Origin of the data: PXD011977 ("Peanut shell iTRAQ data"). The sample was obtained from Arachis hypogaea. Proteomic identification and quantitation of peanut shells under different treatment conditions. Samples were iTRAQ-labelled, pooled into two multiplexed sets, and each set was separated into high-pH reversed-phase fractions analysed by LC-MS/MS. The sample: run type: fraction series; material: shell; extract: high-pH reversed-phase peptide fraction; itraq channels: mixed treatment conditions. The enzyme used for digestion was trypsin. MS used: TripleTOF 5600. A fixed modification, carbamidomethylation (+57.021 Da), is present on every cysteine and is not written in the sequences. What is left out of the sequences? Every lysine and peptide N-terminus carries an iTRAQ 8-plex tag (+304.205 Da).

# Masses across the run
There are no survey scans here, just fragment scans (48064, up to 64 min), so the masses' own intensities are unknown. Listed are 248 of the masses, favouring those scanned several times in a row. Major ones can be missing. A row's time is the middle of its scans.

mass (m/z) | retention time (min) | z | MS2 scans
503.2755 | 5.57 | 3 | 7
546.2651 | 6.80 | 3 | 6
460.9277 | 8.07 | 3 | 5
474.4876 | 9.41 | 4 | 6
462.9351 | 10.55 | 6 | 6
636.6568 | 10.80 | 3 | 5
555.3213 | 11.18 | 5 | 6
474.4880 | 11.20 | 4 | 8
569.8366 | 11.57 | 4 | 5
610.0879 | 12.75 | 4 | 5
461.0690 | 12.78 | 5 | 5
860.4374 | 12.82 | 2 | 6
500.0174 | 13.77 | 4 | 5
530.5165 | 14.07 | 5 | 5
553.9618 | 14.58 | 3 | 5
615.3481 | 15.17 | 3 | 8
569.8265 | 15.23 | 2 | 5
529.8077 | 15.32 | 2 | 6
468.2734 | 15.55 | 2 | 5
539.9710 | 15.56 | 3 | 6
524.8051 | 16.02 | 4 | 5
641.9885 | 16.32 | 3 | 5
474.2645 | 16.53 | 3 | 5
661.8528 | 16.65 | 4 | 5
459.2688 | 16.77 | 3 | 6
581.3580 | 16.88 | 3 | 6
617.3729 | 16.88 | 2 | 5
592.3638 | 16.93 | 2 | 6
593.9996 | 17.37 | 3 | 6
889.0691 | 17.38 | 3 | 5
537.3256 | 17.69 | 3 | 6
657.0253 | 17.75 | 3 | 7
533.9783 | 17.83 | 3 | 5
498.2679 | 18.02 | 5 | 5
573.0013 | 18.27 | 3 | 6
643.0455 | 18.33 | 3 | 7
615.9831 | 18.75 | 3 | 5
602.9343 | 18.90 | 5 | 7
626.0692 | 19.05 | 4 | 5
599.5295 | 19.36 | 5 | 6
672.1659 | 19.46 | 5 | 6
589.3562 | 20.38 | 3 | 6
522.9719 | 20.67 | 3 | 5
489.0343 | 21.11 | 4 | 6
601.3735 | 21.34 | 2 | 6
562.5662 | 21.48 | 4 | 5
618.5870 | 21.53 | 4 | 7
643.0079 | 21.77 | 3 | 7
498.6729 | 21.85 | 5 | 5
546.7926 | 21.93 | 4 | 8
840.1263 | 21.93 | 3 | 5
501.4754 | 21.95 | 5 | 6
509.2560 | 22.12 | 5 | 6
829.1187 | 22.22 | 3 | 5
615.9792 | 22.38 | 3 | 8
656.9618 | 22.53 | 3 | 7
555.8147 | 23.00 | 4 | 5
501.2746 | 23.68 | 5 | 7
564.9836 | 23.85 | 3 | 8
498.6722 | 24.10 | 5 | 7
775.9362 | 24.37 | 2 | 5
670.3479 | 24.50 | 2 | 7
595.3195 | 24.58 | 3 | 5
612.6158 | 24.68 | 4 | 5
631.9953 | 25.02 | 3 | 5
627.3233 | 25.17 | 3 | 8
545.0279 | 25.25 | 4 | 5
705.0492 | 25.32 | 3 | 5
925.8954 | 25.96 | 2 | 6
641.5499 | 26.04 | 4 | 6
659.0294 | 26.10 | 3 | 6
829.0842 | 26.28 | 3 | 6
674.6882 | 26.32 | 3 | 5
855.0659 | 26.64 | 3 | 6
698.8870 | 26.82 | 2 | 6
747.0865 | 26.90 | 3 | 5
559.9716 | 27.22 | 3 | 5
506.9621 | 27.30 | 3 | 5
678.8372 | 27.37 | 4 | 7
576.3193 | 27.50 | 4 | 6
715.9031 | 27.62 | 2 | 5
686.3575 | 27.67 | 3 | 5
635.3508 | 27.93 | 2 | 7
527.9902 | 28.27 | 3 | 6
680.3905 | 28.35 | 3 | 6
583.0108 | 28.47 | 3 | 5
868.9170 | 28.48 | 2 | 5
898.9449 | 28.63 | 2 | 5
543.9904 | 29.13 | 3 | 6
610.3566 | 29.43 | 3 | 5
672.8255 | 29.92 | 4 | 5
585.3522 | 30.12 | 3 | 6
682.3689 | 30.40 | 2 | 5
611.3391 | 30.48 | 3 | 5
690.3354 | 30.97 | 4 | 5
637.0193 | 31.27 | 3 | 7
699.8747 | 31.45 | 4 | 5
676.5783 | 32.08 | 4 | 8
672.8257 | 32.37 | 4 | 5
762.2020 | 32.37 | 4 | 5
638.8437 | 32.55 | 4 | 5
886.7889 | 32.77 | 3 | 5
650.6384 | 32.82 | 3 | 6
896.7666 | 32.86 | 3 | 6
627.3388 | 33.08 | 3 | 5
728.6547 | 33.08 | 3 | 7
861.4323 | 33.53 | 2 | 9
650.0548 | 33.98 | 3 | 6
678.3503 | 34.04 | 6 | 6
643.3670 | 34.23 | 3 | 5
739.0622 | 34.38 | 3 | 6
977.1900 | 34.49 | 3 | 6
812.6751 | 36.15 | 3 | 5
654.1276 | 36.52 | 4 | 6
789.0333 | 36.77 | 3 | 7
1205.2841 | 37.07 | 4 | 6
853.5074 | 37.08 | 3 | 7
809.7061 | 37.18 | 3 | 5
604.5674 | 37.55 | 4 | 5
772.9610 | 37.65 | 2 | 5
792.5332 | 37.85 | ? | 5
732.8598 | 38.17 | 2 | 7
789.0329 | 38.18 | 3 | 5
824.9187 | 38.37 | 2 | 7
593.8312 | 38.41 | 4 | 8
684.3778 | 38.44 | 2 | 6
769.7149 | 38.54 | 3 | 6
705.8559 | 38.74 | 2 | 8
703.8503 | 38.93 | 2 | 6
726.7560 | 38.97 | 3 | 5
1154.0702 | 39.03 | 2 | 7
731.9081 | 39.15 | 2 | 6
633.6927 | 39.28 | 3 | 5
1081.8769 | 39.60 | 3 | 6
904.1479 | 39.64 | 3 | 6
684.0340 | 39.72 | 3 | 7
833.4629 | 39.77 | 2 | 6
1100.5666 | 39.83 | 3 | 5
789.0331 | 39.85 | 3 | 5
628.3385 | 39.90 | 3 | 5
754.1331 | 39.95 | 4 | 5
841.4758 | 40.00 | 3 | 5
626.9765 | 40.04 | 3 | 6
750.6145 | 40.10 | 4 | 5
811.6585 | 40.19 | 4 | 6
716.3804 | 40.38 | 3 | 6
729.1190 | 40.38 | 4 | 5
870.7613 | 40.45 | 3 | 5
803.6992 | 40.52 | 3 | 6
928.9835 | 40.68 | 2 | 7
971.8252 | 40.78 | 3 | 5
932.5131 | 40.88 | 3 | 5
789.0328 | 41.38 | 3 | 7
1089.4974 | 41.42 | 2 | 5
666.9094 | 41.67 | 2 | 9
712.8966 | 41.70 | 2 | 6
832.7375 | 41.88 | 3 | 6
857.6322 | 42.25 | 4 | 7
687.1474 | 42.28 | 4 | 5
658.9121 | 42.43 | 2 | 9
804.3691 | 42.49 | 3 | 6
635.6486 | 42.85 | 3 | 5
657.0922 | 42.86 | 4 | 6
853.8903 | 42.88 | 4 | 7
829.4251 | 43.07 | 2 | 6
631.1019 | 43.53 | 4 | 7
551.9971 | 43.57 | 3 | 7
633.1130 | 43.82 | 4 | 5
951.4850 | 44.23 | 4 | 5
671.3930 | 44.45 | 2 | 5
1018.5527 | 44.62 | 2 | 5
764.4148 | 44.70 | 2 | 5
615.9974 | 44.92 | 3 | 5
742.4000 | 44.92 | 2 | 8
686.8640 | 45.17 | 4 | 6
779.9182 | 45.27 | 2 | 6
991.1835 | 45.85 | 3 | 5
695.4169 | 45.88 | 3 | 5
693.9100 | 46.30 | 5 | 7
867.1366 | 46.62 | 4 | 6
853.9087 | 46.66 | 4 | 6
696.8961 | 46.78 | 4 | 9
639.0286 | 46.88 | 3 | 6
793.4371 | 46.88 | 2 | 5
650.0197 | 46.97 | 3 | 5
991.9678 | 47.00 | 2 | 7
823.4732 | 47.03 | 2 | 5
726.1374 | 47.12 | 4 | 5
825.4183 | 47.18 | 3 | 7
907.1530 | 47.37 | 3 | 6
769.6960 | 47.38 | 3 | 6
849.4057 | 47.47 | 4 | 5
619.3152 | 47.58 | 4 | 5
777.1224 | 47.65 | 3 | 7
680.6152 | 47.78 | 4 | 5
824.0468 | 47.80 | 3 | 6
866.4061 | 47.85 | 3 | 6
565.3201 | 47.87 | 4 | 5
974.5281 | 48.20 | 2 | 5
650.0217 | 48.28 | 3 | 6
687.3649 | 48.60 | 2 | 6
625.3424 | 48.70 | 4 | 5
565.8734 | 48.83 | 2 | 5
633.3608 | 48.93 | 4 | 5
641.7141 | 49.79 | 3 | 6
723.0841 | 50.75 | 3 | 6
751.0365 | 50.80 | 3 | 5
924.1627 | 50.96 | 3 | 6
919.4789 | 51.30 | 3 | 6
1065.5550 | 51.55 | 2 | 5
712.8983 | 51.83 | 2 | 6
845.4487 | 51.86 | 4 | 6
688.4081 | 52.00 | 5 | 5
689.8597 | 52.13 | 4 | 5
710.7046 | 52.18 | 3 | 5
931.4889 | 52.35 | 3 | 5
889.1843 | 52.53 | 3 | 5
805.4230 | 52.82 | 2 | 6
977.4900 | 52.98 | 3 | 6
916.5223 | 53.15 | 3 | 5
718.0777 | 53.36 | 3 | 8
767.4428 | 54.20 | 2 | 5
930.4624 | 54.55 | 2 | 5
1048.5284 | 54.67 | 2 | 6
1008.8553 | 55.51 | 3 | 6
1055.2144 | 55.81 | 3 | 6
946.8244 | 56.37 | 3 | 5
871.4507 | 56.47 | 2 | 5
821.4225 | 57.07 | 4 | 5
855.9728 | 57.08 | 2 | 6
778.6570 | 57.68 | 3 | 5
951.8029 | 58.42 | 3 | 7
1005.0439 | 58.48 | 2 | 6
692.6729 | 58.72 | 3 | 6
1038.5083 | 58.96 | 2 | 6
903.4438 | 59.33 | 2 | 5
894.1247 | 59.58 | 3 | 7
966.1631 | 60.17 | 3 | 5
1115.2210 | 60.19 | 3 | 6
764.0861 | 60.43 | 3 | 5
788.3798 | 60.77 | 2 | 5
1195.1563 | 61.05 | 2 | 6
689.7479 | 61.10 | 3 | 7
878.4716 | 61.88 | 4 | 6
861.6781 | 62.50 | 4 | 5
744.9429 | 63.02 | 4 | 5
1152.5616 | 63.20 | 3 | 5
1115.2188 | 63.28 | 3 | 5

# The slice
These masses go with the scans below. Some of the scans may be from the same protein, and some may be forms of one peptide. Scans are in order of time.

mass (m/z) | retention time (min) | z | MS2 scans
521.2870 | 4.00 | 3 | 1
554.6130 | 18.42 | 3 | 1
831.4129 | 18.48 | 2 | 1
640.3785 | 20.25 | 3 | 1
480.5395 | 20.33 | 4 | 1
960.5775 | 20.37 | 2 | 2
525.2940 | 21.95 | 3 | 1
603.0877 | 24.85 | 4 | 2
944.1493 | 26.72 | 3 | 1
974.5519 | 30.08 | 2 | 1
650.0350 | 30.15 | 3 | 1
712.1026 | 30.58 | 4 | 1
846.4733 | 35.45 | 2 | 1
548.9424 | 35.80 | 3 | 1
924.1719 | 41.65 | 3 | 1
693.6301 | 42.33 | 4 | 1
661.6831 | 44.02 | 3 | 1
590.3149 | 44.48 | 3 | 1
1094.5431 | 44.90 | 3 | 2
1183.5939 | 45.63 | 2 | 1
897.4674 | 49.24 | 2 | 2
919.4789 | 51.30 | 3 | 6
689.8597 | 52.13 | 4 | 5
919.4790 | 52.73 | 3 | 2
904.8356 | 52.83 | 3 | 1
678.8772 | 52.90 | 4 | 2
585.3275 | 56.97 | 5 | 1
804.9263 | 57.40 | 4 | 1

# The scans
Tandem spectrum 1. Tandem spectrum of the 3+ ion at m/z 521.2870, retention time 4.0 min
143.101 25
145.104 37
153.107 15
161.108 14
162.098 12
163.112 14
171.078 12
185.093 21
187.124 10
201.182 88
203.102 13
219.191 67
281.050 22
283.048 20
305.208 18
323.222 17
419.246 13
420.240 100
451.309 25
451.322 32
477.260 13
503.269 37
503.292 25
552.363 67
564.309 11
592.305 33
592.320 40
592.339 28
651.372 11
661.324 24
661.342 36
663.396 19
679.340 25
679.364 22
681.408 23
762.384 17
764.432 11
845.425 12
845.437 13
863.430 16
Marked peaks:
451.322 → y(1) +K
552.363 → y(2) +T
681.408 → y(3) +E
420.240 → b(1) +D
592.320 → b(3) +TA
679.364 → b(4) +S
663.396 → y(3)-H2O
764.432 → y(4)-H2O
477.260 → y(6)-NH3^2
503.269 → b(2)-H2O
661.342 → b(4)-H2O
762.384 → b(5)-H2O
863.430 → b(6)-H2O
185.093 → internal-TT-H2O
203.102 → internal-TT
Candidate: DTASTTETK
Posterior probability: 99%
From: Oleosin (Ahy_A01g001806, A0A445EPH4)

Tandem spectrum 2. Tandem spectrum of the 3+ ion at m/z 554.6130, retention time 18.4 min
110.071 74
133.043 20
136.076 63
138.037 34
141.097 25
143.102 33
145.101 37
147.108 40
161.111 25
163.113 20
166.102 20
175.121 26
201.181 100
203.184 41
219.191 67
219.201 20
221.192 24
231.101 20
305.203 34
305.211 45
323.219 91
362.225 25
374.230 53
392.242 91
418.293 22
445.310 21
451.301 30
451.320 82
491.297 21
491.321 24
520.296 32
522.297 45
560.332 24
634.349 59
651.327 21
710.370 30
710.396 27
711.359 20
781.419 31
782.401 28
Marked peaks:
175.121 → y(1) +R
522.297 → y(4) +YAI
710.370 → y(6) +GM
781.419 → y(7) +A
392.242 → b(1) +S
491.321 → b(2) +V
133.043 → imm C(cam)
136.076 → imm Y
Candidate: SVCTEAGMYAIR
Posterior probability: 90%
From: AAA+ ATPase domain-containing protein (Ahy_B02g057759, A0A445ACR5)

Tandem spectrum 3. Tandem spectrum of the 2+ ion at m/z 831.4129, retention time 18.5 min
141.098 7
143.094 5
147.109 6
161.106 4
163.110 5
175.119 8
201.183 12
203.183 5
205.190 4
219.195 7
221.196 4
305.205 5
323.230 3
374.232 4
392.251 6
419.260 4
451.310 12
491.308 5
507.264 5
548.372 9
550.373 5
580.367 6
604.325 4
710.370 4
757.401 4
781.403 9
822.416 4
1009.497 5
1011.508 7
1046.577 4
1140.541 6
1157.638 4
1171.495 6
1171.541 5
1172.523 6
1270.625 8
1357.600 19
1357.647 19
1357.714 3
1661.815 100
Same neutral mass as scan 2, at another charge and at about the same time. Shared peaks include scan 2's b(1), b(2), y(1), y(6) and y(7).
Marked peaks:
175.119 → y(1) +R
710.370 → y(6)
781.403 → y(7) +A
1011.508 → y(9) +TE
1171.541 → y(10) +C
1270.625 → y(11) +V
392.251 → b(1) +S
491.308 → b(2) +V
1009.497 → b(7)
1140.541 → b(8) +M
822.416 → p-H2O^2
Candidate: SVCTEAGMYAIR
Posterior probability: 99%
From: AAA+ ATPase domain-containing protein (Ahy_B02g057759, A0A445ACR5)

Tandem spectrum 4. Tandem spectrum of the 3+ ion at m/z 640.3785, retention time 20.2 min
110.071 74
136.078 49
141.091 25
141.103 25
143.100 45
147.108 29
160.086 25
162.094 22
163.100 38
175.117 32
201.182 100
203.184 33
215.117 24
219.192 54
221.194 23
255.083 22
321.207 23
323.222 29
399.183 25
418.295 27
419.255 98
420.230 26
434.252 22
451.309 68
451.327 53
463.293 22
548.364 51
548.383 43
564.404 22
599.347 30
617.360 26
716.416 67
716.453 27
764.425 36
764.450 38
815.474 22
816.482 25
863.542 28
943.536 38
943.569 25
Marked peaks:
451.309 → y(1) +K
548.364 → y(2) +P
764.450 → y(4) +DT
419.255 → b(1) +N
617.360 → b(3) +PT
716.416 → b(4) +V
815.474 → b(5) +V
943.536 → b(6) +Q
599.347 → b(3)-H2O
Candidate: NPTVVQIVDTPK
Posterior probability: 99%
From: Dirigent protein (Ahy_A08g040585, A0A445BZN7)

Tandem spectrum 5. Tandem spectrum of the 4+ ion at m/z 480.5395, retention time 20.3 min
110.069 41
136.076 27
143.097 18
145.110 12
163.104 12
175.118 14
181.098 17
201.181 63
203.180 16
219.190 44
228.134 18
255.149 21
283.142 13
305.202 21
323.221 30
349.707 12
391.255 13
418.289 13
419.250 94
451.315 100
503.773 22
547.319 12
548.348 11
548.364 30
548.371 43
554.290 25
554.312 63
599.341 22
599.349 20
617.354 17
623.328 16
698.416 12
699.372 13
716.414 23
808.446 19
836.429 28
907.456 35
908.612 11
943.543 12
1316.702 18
The same neutral mass as scan 4, at another charge and at about the same time. Shared peaks include scan 4's b(1), b(3), b(4), b(6), y(1) and y(2).
Marked peaks:
451.315 → y(1) +K
548.371 → y(2) +P
419.250 → b(1) +N
617.354 → b(3) +PT
716.414 → b(4) +V
943.543 → b(6) +VQ
599.349 → b(3)-H2O
698.416 → b(4)-H2O
391.255 → a(1)
Candidate: NPTVVQIVDTPK
Posterior probability: 99%
From: Dirigent protein (Ahy_A08g040585, A0A445BZN7)

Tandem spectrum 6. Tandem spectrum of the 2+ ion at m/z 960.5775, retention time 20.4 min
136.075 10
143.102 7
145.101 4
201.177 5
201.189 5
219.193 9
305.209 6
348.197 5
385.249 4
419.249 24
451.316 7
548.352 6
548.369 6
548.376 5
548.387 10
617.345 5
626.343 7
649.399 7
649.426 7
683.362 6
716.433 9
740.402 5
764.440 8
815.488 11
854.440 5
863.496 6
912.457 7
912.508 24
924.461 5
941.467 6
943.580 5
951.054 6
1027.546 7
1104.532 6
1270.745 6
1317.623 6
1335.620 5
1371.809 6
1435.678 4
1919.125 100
Marked peaks:
451.316 → y(1) +K
548.369 → y(2) +P
649.426 → y(3) +T
764.440 → y(4) +D
863.496 → y(5) +V
419.249 → b(1) +N
617.345 → b(3) +PT
716.433 → b(4) +V
815.488 → b(5) +V
1270.745 → b(9)
951.054 → p-H2O^2
1919.125 → p
305.209 → intact tag
Candidate: NPTVVQIVDTPK via the M+1 peak
Posterior probability: 99%
From: Dirigent protein (Ahy_A08g040585, A0A445BZN7)

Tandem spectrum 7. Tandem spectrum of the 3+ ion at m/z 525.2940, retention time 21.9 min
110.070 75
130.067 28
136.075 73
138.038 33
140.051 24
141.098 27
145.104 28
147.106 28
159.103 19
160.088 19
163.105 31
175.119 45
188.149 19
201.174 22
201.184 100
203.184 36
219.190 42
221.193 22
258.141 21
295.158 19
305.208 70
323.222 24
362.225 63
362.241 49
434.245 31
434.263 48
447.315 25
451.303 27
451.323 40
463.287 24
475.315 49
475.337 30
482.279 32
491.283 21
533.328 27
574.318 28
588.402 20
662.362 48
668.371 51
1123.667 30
Marked peaks:
175.119 → y(1) +R
482.279 → y(4) +AVH
668.371 → y(6) +SV
434.263 → b(1) +E
533.328 → b(2) +V
662.362 → b(3) +E
110.070 → imm H
Candidate: EVEMISVAVHR
Posterior probability: 99%
From: non-specific serine/threonine protein kinase (Ahy_A03g010612, A0A445DMX3)

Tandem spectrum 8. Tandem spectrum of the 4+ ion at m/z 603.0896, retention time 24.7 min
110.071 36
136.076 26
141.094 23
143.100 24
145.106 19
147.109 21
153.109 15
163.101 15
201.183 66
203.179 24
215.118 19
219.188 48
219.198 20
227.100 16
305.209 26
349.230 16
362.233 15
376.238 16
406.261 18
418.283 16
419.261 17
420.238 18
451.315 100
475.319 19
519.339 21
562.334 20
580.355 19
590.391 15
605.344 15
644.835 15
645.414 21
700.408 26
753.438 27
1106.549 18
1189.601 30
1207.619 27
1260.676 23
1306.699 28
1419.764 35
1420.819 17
Marked peaks:
451.315 → y(1) +K
580.355 → y(2) +E
406.261 → b(1) +T
519.339 → b(2) +I
590.391 → b(3) +A
753.438 → b(4) +Y
1207.619 → b(8)
1306.699 → b(9) +V
1419.764 → b(10) +L
1189.601 → b(8)-H2O
644.835 → b(9)-H2O^2
110.071 → imm H
136.076 → imm Y
305.209 → intact tag
Candidate: TIAYTN(+0.98)HTVLPEALEK
Posterior probability: 95%
From: Alpha-1,4 glucan phosphorylase (Ahy_B01g051884, A0A445AN05)

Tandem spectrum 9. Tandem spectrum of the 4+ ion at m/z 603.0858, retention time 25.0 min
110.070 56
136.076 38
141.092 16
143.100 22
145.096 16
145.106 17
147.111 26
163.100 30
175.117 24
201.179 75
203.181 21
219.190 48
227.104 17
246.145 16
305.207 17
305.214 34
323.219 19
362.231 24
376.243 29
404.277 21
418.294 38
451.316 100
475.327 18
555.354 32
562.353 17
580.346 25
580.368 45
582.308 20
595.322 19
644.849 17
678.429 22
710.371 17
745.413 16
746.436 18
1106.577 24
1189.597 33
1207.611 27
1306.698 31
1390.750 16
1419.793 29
Marked peaks:
451.316 → y(1) +K
580.368 → y(2) +E
1106.577 → b(7)
1207.611 → b(8) +T
1306.698 → b(9) +V
1419.793 → b(10) +L
562.353 → y(2)-H2O
1189.597 → b(8)-H2O
595.322 → b(8)-H2O^2
644.849 → b(9)-H2O^2
110.070 → imm H
136.076 → imm Y
305.214 → intact tag
Candidate: TIAYTN(+0.98)HTVLPEALEK
Posterior probability: 40%
From: Alpha-1,4 glucan phosphorylase (Ahy_B01g051884, A0A445AN05), if the peptide is right

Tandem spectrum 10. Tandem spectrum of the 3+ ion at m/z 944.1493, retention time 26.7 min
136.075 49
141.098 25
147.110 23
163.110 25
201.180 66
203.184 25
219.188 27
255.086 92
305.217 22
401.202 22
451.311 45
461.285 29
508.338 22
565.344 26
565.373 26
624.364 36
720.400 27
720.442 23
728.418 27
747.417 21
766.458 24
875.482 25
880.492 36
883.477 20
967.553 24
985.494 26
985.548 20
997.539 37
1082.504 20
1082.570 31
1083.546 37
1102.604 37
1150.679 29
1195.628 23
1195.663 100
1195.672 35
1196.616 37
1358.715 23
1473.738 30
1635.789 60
Marked peaks:
451.311 → y(1) +K
728.418 → y(3) +YN
1195.663 → y(7)
624.364 → b(3) +GVY
880.492 → b(5) +QQ
1195.628 → b(8) +SDI
1358.715 → b(9) +Y
1635.789 → b(11) +NY
136.075 → imm Y
Candidate: GVYQQSDIYNYPIEQYNK
Posterior probability: 90%
From: Protein MAK16 homolog (Ahy_B10g101974, A0A444X0Y3)

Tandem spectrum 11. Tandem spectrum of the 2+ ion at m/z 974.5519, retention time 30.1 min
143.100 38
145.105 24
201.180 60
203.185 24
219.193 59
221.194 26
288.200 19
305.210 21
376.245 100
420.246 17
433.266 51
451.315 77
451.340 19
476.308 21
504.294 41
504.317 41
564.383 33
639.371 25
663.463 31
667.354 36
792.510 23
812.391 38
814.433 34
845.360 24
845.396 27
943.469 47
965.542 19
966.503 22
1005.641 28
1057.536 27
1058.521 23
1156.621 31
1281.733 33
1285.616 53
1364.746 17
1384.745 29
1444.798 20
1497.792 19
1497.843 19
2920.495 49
Marked peaks:
451.315 → y(1) +K
663.463 → y(3) +VI
792.510 → y(4) +E
1005.641 → y(6) +NV
1281.733 → y(8) +FE
1444.798 → y(9) +Y
376.245 → b(1) +A
433.266 → b(2) +G
504.317 → b(3) +A
814.433 → b(5) +YF
943.469 → b(6) +E
1057.536 → b(7) +N
1285.616 → b(9) +VE
1497.792 → b(11) +VI
1497.843 → y(10)-H2O
476.308 → a(3)
965.542 → p-H2O^2
305.210 → intact tag
Candidate: AGAYFENVEVIK
Posterior probability: 99%
From: Pectinesterase (Ahy_B06g080590, A0A444YIK7)

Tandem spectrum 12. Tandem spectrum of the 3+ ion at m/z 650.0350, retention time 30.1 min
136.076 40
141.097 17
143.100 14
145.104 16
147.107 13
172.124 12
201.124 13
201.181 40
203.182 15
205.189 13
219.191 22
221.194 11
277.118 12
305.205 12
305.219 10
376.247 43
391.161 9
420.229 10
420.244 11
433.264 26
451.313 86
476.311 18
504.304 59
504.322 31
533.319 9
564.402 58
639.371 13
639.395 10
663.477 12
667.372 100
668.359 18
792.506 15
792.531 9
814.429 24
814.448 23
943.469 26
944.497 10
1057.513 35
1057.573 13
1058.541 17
The same neutral mass as scan 11, in a different charge state and at about the same time. The peaks in common include that scan's b(1), b(2), b(5), b(6), b(7), y(1), y(3) and y(4).
Marked peaks:
451.313 → y(1) +K
564.402 → y(2) +I
663.477 → y(3) +V
792.506 → y(4) +E
376.247 → b(1) +A
433.264 → b(2) +G
504.304 → b(3) +A
667.372 → b(4) +Y
814.448 → b(5) +F
943.469 → b(6) +E
1057.513 → b(7) +N
476.311 → a(3)
639.371 → a(4)
277.118 → internal-FE
391.161 → internal-FEN
136.076 → imm Y
Candidate: AGAYFENVEVIK
Posterior probability: 99%
From: Pectinesterase (Ahy_B06g080590, A0A444YIK7)

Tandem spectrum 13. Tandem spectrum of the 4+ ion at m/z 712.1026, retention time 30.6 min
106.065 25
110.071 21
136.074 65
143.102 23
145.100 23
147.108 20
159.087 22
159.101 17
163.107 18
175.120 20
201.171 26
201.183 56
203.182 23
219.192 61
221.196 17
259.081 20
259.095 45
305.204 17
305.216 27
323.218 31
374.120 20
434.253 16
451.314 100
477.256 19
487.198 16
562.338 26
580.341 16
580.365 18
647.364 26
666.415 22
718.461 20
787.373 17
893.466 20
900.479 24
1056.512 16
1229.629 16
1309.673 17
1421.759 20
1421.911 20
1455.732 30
Marked peaks:
451.314 → y(1) +K
580.365 → y(2) +E
477.256 → b(2) +GD
900.479 → b(5) +YFL
1455.732 → b(10)
110.071 → imm H
136.074 → imm Y
305.216 → intact tag
Candidate: GDYFLVGHDFPSYM(+15.99)DAQEK via the M+2 peak
Posterior probability: 55%
From: Alpha-1,4 glucan phosphorylase (Ahy_B01g051884, A0A445AN05), if the peptide is right

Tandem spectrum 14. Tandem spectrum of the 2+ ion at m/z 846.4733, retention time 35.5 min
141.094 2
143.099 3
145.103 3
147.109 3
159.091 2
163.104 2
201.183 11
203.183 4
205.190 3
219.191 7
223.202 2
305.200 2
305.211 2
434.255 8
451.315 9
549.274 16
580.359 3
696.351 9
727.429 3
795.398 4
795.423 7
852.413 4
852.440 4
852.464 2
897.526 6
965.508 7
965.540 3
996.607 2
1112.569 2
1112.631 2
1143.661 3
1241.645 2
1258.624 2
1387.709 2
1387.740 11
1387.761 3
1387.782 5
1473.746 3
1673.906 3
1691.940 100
Marked peaks:
451.315 → y(1) +K
580.359 → y(2) +E
727.429 → y(3) +F
897.526 → y(5) +GL
996.607 → y(6) +V
1143.661 → y(7) +F
434.255 → b(1) +E
549.274 → b(2) +D
696.351 → b(3) +F
795.423 → b(4) +V
852.440 → b(5) +G
965.540 → b(6) +L
1241.645 → b(8) +FE
1691.940 → p
305.211 → intact tag
Candidate: EDFVGLFEK
Posterior probability: 99%
From: tRNA-binding domain-containing protein (Ahy_A10g048788, A0A445B5W2)

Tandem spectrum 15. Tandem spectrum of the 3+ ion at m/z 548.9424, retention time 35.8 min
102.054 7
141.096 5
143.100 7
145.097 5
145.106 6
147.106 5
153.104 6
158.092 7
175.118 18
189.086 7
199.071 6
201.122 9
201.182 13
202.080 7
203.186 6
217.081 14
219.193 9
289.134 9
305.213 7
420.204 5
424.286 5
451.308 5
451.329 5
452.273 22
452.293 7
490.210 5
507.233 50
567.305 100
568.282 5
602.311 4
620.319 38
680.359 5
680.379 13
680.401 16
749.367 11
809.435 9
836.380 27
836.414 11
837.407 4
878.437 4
Marked peaks:
175.118 → y(1) +R
420.204 → y(3) +NM
507.233 → y(4) +S
620.319 → y(5) +L
749.367 → y(6) +E
836.380 → y(7) +S
452.273 → b(1) +F
567.305 → b(2) +D
680.401 → b(3) +L
809.435 → b(4) +E
158.092 → y(1)-NH3
289.134 → y(2)-NH3
490.210 → y(4)-NH3
602.311 → y(5)-H2O
424.286 → a(1)
189.086 → internal-ES-CO
199.071 → internal-ES-H2O
201.122 → internal-LS
202.080 → internal-SN
217.081 → internal-ES
102.054 → imm E
305.213 → intact tag
Candidate: FDLESELSNMR
Posterior probability: 99%
From: Alpha-1,4 glucan phosphorylase (Ahy_B01g051884, A0A445AN05)

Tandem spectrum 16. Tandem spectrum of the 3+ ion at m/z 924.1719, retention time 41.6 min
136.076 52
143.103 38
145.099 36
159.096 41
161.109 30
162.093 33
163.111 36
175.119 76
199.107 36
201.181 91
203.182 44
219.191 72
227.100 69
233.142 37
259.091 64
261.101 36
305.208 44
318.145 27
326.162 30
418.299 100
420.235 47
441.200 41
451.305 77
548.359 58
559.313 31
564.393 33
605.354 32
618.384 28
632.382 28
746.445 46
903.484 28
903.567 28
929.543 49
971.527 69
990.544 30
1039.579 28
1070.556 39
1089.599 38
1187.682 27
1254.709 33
Marked peaks:
564.393 → y(2) +LK
1070.556 → y(17)^2
418.299 → b(1) +L
746.445 → b(4) +VND
1187.682 → b(9)
136.076 → imm Y
Candidate: LVNDVGSVVNTDPEVNSYLK
Posterior probability: 65%
From: Alpha-1,4 glucan phosphorylase (Ahy_B01g051884, A0A445AN05), if the peptide is right

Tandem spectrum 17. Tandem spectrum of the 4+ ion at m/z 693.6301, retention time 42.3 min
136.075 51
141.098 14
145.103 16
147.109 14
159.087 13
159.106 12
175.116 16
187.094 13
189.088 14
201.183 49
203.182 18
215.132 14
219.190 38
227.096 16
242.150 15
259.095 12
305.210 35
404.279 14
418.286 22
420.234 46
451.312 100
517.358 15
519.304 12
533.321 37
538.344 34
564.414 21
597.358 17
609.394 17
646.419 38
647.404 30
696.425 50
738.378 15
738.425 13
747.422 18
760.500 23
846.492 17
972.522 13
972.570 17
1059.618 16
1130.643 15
Marked peaks:
451.312 → y(1) +K
517.358 → b(2) +LV
747.422 → b(4) +N(+0.98)D
846.492 → b(5) +V
972.522 → b(7)-H2O
136.075 → imm Y
305.210 → intact tag
Candidate: LVN(+0.98)DVGSVVNTDPEVNSYLK
Posterior probability: 45%
From: Alpha-1,4 glucan phosphorylase (Ahy_B01g051884, A0A445AN05), if the peptide is right

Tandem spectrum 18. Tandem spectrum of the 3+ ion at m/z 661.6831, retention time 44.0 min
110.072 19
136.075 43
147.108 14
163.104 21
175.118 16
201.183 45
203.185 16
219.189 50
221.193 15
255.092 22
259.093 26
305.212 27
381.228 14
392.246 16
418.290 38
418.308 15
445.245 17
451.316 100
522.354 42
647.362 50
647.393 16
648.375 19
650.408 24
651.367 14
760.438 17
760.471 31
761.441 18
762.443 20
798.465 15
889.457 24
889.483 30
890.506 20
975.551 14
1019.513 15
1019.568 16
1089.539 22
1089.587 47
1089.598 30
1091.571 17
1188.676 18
Marked peaks:
451.316 → y(1) +K
650.408 → y(4) +AAG
647.362 → b(4)
1019.513 → b(8)
761.441 → y(6)-NH3
381.228 → y(6)-NH3^2
305.212 → intact tag
Candidate: AAAEAADDADGAAAGK
Posterior probability: 30%
Next best: LNAGNFGEDVRVMTR (15%)
More than one sequence is compatible with the scan.
From: COBRA C-terminal domain-containing protein (Ahy_B08g093192, A0A444Y5N4), if the peptide is right

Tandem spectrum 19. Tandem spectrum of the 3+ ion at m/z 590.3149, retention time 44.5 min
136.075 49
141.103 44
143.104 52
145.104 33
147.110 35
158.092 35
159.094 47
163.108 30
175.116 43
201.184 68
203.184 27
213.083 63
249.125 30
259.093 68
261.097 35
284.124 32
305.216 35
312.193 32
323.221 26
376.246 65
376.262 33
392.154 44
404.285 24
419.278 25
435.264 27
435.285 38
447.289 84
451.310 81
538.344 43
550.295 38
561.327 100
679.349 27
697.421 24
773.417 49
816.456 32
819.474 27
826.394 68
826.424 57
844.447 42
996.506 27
Marked peaks:
175.116 → y(1) +R
435.264 → y(3) +FI
550.295 → y(4) +D
679.349 → y(5) +E
826.424 → y(6) +F
996.506 → y(8) +AV
376.246 → b(1) +A
447.289 → b(2) +A
561.327 → b(3) +N
773.417 → b(5) +PD
844.447 → b(6) +A
158.092 → y(1)-NH3
284.124 → internal-PDA
Candidate: AANPDAVFEDFIR
Posterior probability: 90%
From: Rab3 GTPase-activating protein catalytic subunit (Ahy_A01g004350, A0A445EVU5)

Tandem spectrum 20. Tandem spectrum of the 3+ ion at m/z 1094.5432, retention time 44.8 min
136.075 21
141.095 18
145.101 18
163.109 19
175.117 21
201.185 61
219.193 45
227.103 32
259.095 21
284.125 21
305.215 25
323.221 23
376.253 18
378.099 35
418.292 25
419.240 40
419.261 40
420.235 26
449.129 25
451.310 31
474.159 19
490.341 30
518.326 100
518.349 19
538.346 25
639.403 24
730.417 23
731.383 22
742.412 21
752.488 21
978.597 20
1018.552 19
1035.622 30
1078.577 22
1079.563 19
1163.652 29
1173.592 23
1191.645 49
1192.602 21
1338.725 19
Marked peaks:
451.310 → y(1) +K
538.346 → y(2) +S
639.403 → y(3) +T
752.488 → y(4) +L
978.597 → y(6) +PE
1035.622 → y(7) +G
419.261 → b(1) +N
518.326 → b(2) +V
730.417 → b(4) +PN(+0.98)
1078.577 → b(8)
1191.645 → b(9) +I
1338.725 → b(10) +F
490.341 → a(2)
1163.652 → a(9)
284.125 → internal-EGP
305.215 → intact tag
Candidate: NVPN(+0.98)GFGSIFAMDDVM(+15.99)TEGPELTSK
Posterior probability: 50%
Next best: NVPN(+0.98)GFGSIFAM(+15.99)DDVMTEGPELTSK (35%)
The doubt is over which residue is modified.
From: Dirigent protein (Ahy_A08g040585, A0A445BZN7)

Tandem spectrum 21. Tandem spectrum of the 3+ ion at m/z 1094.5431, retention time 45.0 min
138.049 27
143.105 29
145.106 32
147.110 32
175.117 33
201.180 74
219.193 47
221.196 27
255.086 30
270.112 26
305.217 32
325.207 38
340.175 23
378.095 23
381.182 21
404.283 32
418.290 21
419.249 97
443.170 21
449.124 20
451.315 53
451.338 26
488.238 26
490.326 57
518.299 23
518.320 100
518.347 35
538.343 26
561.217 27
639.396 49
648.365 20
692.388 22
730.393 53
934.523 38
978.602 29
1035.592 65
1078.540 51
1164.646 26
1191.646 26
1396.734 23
Marked peaks:
451.315 → y(1) +K
538.343 → y(2) +S
639.396 → y(3) +T
1035.592 → y(7)
518.299 → y(7)^2
1164.646 → y(8) +E
1396.734 → y(10) +MT
419.249 → b(1) +N
518.320 → b(2) +V
730.393 → b(4) +PN(+0.98)
1078.540 → b(8)
1191.646 → b(9) +I
490.326 → a(2)
378.095 → internal-M(+15.99)DD
Candidate: NVPN(+0.98)GFGSIFAM(+15.99)DDVMTEGPELTSK
Posterior probability: 70%
Next best: NVPN(+0.98)GFGSIFAMDDVM(+15.99)TEGPELTSK (15%)
The doubt is over which residue is modified.
From: Dirigent protein (Ahy_A08g040585, A0A445BZN7)

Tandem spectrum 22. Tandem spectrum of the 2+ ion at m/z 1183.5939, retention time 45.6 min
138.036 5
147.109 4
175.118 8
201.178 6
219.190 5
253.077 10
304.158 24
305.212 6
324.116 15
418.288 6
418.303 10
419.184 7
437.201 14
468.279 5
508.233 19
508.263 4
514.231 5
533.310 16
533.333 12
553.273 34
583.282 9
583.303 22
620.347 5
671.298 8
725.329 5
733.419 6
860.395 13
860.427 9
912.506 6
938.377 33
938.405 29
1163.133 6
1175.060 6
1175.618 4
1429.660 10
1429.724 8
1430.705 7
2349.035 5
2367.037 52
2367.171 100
Marked peaks:
175.118 → y(1) +R
553.273 → y(5)
725.329 → y(7) +GN(+0.98)
468.279 → b(1) +Y
583.303 → b(2) +D
860.395 → b(4) +YN
1175.060 → p-NH3^2
305.212 → intact tag
Candidate: YDYNPLLESLEGN(+0.98)TGYGR
Posterior probability: 45%
Next best: YDYNPLLESLEGNTGYGR via the M+1 peak (30%)
The extra dalton could be deamidation or an isotope peak.
From: Alpha-1,4 glucan phosphorylase (Ahy_B01g051884, A0A445AN05), if the peptide is right

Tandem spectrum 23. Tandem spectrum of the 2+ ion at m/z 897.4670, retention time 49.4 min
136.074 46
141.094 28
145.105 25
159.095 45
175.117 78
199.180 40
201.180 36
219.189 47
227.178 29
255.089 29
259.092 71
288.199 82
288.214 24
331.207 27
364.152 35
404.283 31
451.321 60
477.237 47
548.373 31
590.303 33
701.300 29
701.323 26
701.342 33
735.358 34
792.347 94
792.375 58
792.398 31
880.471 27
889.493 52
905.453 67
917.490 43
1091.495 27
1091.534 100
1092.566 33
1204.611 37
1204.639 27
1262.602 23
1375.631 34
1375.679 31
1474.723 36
Marked peaks: nothing assigned
Candidate: unidentified

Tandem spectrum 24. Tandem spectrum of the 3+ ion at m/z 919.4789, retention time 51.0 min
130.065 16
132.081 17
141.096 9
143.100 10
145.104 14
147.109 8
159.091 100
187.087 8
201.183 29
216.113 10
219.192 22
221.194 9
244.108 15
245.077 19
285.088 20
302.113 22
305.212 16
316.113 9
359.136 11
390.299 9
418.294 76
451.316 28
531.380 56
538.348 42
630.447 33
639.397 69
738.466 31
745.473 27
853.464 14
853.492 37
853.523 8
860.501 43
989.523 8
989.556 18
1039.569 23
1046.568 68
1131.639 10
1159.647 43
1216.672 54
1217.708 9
Marked peaks:
451.316 → y(1) +K
538.348 → y(2) +S
639.397 → y(3) +T
738.466 → y(4) +V
853.492 → y(5) +D
1039.569 → y(6) +W
418.294 → b(1) +L
531.380 → b(2) +L
630.447 → b(3) +V
745.473 → b(4) +D
860.501 → b(5) +D
1046.568 → b(7) +EG
1159.647 → b(8) +L
1216.672 → b(9) +G
390.299 → a(1)
216.113 → internal-GW-CO
244.108 → internal-GW
245.077 → internal-DE
302.113 → internal-WD
316.113 → internal-DEA
359.136 → internal-GWD
159.091 → imm W
305.212 → intact tag
Candidate: LLVDDEGLGWDEAWDVTSK
Posterior probability: 99%
From: Alpha-1,4 glucan phosphorylase (Ahy_B01g051884, A0A445AN05)

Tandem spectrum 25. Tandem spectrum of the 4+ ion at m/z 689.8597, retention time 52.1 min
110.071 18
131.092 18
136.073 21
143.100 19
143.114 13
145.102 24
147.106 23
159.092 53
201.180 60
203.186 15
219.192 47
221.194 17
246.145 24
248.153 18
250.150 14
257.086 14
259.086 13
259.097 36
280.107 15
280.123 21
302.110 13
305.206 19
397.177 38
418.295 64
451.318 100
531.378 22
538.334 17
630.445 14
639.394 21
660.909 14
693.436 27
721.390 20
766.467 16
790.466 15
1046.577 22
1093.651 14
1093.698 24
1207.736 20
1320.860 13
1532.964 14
The same neutral mass as scan 24, in a different charge state. Shared peaks include scan 24's b(1), b(2), b(3), y(1) and y(3).
Marked peaks:
451.318 → y(1) +K
639.394 → y(3) +TS
418.295 → b(1) +L
531.378 → b(2) +L
630.445 → b(3) +V
159.092 → imm W
Candidate: LLVDDEGLGWDEAWDVTSK
Posterior probability: 90%
From: Alpha-1,4 glucan phosphorylase (Ahy_B01g051884, A0A445AN05)

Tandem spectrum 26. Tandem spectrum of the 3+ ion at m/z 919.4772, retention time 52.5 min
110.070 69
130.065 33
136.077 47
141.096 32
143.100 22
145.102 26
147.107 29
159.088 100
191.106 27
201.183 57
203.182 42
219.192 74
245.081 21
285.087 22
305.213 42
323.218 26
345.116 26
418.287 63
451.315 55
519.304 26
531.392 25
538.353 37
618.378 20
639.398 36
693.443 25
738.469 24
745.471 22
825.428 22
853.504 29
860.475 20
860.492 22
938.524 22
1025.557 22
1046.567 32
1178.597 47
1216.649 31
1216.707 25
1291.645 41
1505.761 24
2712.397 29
The same precursor as scan 24. The peaks in common include that scan's b(5), b(7), b(9), y(1), y(2), y(3), y(4) and y(5).
Marked peaks:
451.315 → y(1) +K
538.353 → y(2) +S
639.398 → y(3) +T
738.469 → y(4) +V
853.504 → y(5) +D
745.471 → b(4)
860.492 → b(5) +D
1046.567 → b(7) +EG
1216.649 → b(9) +LG
305.213 → intact tag
Candidate: LLVDDEGLGWDEAWDVTSK
Posterior probability: 99%
From: Alpha-1,4 glucan phosphorylase (Ahy_B01g051884, A0A445AN05)

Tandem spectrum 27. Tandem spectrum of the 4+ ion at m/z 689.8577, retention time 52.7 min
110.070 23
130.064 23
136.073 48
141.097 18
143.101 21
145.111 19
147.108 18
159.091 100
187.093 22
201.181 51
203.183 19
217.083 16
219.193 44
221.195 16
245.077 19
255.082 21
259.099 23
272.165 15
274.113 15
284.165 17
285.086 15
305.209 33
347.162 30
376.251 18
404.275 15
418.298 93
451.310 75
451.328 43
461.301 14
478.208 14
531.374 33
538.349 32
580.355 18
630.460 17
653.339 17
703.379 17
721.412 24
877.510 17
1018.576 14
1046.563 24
Same precursor as scan 25. Shared peaks include that scan's b(1), b(2), b(3) and y(1).
Marked peaks:
451.310 → y(1) +K
538.349 → y(2) +S
418.298 → b(1) +L
531.374 → b(2) +L
630.460 → b(3) +V
1046.563 → b(7)
1018.576 → a(7)
159.091 → imm W
Candidate: LLVDDEGLGWDEAWDVTSK
Posterior probability: 90%
From: Alpha-1,4 glucan phosphorylase (Ahy_B01g051884, A0A445AN05)

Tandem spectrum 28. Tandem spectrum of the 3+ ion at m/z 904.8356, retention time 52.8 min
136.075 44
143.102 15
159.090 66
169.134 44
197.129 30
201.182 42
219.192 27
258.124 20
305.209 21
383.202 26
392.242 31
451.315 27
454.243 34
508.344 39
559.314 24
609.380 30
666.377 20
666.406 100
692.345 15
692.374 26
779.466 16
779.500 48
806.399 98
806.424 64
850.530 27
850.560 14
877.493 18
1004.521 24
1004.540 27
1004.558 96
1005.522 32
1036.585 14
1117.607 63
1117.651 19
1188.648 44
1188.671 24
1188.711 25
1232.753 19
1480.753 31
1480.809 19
Marked peaks:
451.315 → y(1) +K
508.344 → y(2) +G
609.380 → y(3) +T
666.406 → y(4) +G
779.500 → y(5) +I
850.530 → y(6) +A
1232.753 → y(9) +PVW
392.242 → b(1) +S
692.374 → b(3) +WN
806.399 → b(4) +N
1004.540 → b(6) +VV
1117.651 → b(7) +L
1188.671 → b(8) +A
1480.753 → b(10) +YE
169.134 → internal-PV-CO
197.129 → internal-PV
258.124 → internal-WA
454.243 → internal-PVWA
136.075 → imm Y
159.090 → imm W
Candidate: SWNNVVLAYEPVWAIGTGK
Posterior probability: 99%
From: Triosephosphate isomerase (Ahy_A08g039181, A0A445BVJ1)

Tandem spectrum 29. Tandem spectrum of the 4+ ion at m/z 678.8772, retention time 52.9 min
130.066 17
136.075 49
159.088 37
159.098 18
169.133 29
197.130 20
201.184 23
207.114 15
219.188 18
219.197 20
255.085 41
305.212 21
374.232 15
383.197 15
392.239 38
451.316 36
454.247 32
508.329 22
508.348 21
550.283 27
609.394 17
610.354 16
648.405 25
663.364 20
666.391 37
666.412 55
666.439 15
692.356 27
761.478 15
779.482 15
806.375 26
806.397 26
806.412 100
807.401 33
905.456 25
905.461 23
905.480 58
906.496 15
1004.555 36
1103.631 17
The same neutral mass as scan 28, at another charge and at about the same time. Recurring here: that scan's b(1), b(4), b(6), y(1), y(2), y(3), y(4) and y(5).
Marked peaks:
451.316 → y(1) +K
508.348 → y(2) +G
609.394 → y(3) +T
666.412 → y(4) +G
779.482 → y(5) +I
392.239 → b(1) +S
692.356 → b(3) +WN
806.412 → b(4) +N
905.480 → b(5) +V
1004.555 → b(6) +V
648.405 → y(4)-H2O
761.478 → y(5)-H2O
169.133 → internal-PV-CO
197.130 → internal-PV
454.247 → internal-PVWA
136.075 → imm Y
305.212 → intact tag
Candidate: SWNNVVLAYEPVWAIGTGK
Posterior probability: 99%
From: Triosephosphate isomerase (Ahy_A08g039181, A0A445BVJ1)

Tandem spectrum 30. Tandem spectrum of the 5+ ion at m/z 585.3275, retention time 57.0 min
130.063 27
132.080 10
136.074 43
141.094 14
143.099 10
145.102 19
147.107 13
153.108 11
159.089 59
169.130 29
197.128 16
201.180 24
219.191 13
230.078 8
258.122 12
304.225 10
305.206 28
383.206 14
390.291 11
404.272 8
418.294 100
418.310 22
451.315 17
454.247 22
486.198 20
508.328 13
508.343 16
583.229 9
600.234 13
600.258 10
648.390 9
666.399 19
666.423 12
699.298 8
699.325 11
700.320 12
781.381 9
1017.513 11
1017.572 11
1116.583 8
Against scan 28, the neutral mass is about 210.12 Da heavier. Shared peaks include that scan's y(1), y(2) and y(4).
Marked peaks:
451.315 → y(1) +K
508.343 → y(2) +G
666.399 → y(4) +GT
418.294 → b(1) +I
648.390 → y(4)-H2O
383.206 → internal-PVW
454.247 → internal-PVWA
136.074 → imm Y
159.089 → imm W
Candidate: IPSWNNVVLAYEPVWAIGTGK
Posterior probability: 60%
From: Triosephosphate isomerase (Ahy_A08g039181, A0A445BVJ1), if the peptide is right

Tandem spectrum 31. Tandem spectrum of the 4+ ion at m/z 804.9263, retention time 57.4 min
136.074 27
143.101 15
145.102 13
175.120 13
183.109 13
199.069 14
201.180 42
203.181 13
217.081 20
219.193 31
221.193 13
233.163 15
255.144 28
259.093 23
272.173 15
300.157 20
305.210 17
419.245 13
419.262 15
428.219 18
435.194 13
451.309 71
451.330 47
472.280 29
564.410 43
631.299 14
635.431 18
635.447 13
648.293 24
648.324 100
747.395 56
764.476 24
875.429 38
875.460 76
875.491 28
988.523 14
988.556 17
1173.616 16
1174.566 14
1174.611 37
Marked peaks:
451.330 → y(1) +K
564.410 → y(2) +I
635.447 → y(3) +A
764.476 → y(4) +E
419.262 → b(1) +N
648.324 → b(3) +ND
747.395 → b(4) +V
875.460 → b(5) +Q
988.523 → b(6) +L
1174.611 → b(8) +AD
631.299 → b(3)-NH3
300.157 → internal-LAD
428.219 → internal-QLAD
Candidate: NNDVQLADFIESEFLGEQVEAIK
Posterior probability: 90%
From: Ferritin (Ahy_B10g102490, A0A444X217)

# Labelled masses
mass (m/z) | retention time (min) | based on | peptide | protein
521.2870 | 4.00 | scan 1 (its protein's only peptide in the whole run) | DTASTTETK | Oleosin (A0A445EPH4) (rests on one peptide)
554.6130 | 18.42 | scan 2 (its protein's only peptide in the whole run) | SVCTEAGMYAIR | AAA+ ATPase domain-containing protein (A0A445ACR5) (rests on one peptide)
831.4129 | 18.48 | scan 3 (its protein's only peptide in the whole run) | SVCTEAGMYAIR | AAA+ ATPase domain-containing protein (A0A445ACR5) (rests on one peptide)
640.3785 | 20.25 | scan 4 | NPTVVQIVDTPK | Dirigent protein (A0A445BZN7)
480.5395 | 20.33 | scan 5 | NPTVVQIVDTPK | Dirigent protein (A0A445BZN7)
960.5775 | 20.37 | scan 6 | NPTVVQIVDTPK via the M+1 peak | Dirigent protein (A0A445BZN7)
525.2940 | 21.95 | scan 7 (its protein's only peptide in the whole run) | EVEMISVAVHR | non-specific serine/threonine protein kinase (A0A445DMX3) (rests on one peptide)
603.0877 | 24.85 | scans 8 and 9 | TIAYTN(+0.98)HTVLPEALEK | Alpha-1,4 glucan phosphorylase (A0A445AN05)
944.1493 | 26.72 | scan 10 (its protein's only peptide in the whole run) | GVYQQSDIYNYPIEQYNK | Protein MAK16 homolog (A0A444X0Y3) (rests on one peptide)
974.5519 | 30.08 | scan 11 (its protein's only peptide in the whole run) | AGAYFENVEVIK | Pectinesterase (A0A444YIK7) (rests on one peptide)
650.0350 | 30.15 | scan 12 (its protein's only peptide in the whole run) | AGAYFENVEVIK | Pectinesterase (A0A444YIK7) (rests on one peptide)
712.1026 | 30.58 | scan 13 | GDYFLVGHDFPSYM(+15.99)DAQEK via the M+2 peak (uncertain) | Alpha-1,4 glucan phosphorylase (A0A445AN05), if the peptide is right
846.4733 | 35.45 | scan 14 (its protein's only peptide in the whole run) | EDFVGLFEK | tRNA-binding domain-containing protein (A0A445B5W2) (rests on one peptide)
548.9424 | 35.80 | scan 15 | FDLESELSNMR | Alpha-1,4 glucan phosphorylase (A0A445AN05)
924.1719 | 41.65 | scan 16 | LVNDVGSVVNTDPEVNSYLK (uncertain) | Alpha-1,4 glucan phosphorylase (A0A445AN05), if the peptide is right
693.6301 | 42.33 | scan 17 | LVN(+0.98)DVGSVVNTDPEVNSYLK (only a guess) | Alpha-1,4 glucan phosphorylase (A0A445AN05), if the peptide is right
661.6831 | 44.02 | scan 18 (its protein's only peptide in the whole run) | AAAEAADDADGAAAGK (only a guess) | COBRA C-terminal domain-containing protein (A0A444Y5N4), if the peptide is right (rests on one peptide)
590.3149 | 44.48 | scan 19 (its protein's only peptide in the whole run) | AANPDAVFEDFIR | Rab3 GTPase-activating protein catalytic subunit (A0A445EVU5) (rests on one peptide)
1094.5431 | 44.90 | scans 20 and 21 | NVPN(+0.98)GFGSIFAM(+15.99)DDVMTEGPELTSK (site uncertain) | Dirigent protein (A0A445BZN7)
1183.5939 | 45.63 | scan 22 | YDYNPLLESLEGN(+0.98)TGYGR (only a guess) | Alpha-1,4 glucan phosphorylase (A0A445AN05), if the peptide is right
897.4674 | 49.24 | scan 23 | unlabelled | -
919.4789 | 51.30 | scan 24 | LLVDDEGLGWDEAWDVTSK | Alpha-1,4 glucan phosphorylase (A0A445AN05)
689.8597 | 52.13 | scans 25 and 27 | LLVDDEGLGWDEAWDVTSK | Alpha-1,4 glucan phosphorylase (A0A445AN05)
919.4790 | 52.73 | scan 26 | LLVDDEGLGWDEAWDVTSK | Alpha-1,4 glucan phosphorylase (A0A445AN05)
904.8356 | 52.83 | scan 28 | SWNNVVLAYEPVWAIGTGK | Triosephosphate isomerase (A0A445BVJ1)
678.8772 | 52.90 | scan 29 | SWNNVVLAYEPVWAIGTGK | Triosephosphate isomerase (A0A445BVJ1)
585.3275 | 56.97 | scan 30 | IPSWNNVVLAYEPVWAIGTGK (uncertain) | Triosephosphate isomerase (A0A445BVJ1), if the peptide is right
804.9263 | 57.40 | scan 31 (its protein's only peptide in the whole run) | NNDVQLADFIESEFLGEQVEAIK | Ferritin (A0A444X217) (rests on one peptide)

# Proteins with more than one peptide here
- Scans 4, 5, 6, 20 and 21: 2 peptides of Dirigent protein (Ahy_A08g040585, A0A445BZN7). These scans cover residues 54-90 of its 183 residues.
- Scans 8, 15, 24, 25, 26 and 27: 3 peptides of Alpha-1,4 glucan phosphorylase (Ahy_B01g051884, A0A445AN05). These scans cover residues 363-397 and 430-440 of its 850 residues. Scans 9, 13, 16, 17 and 22 may belong here too.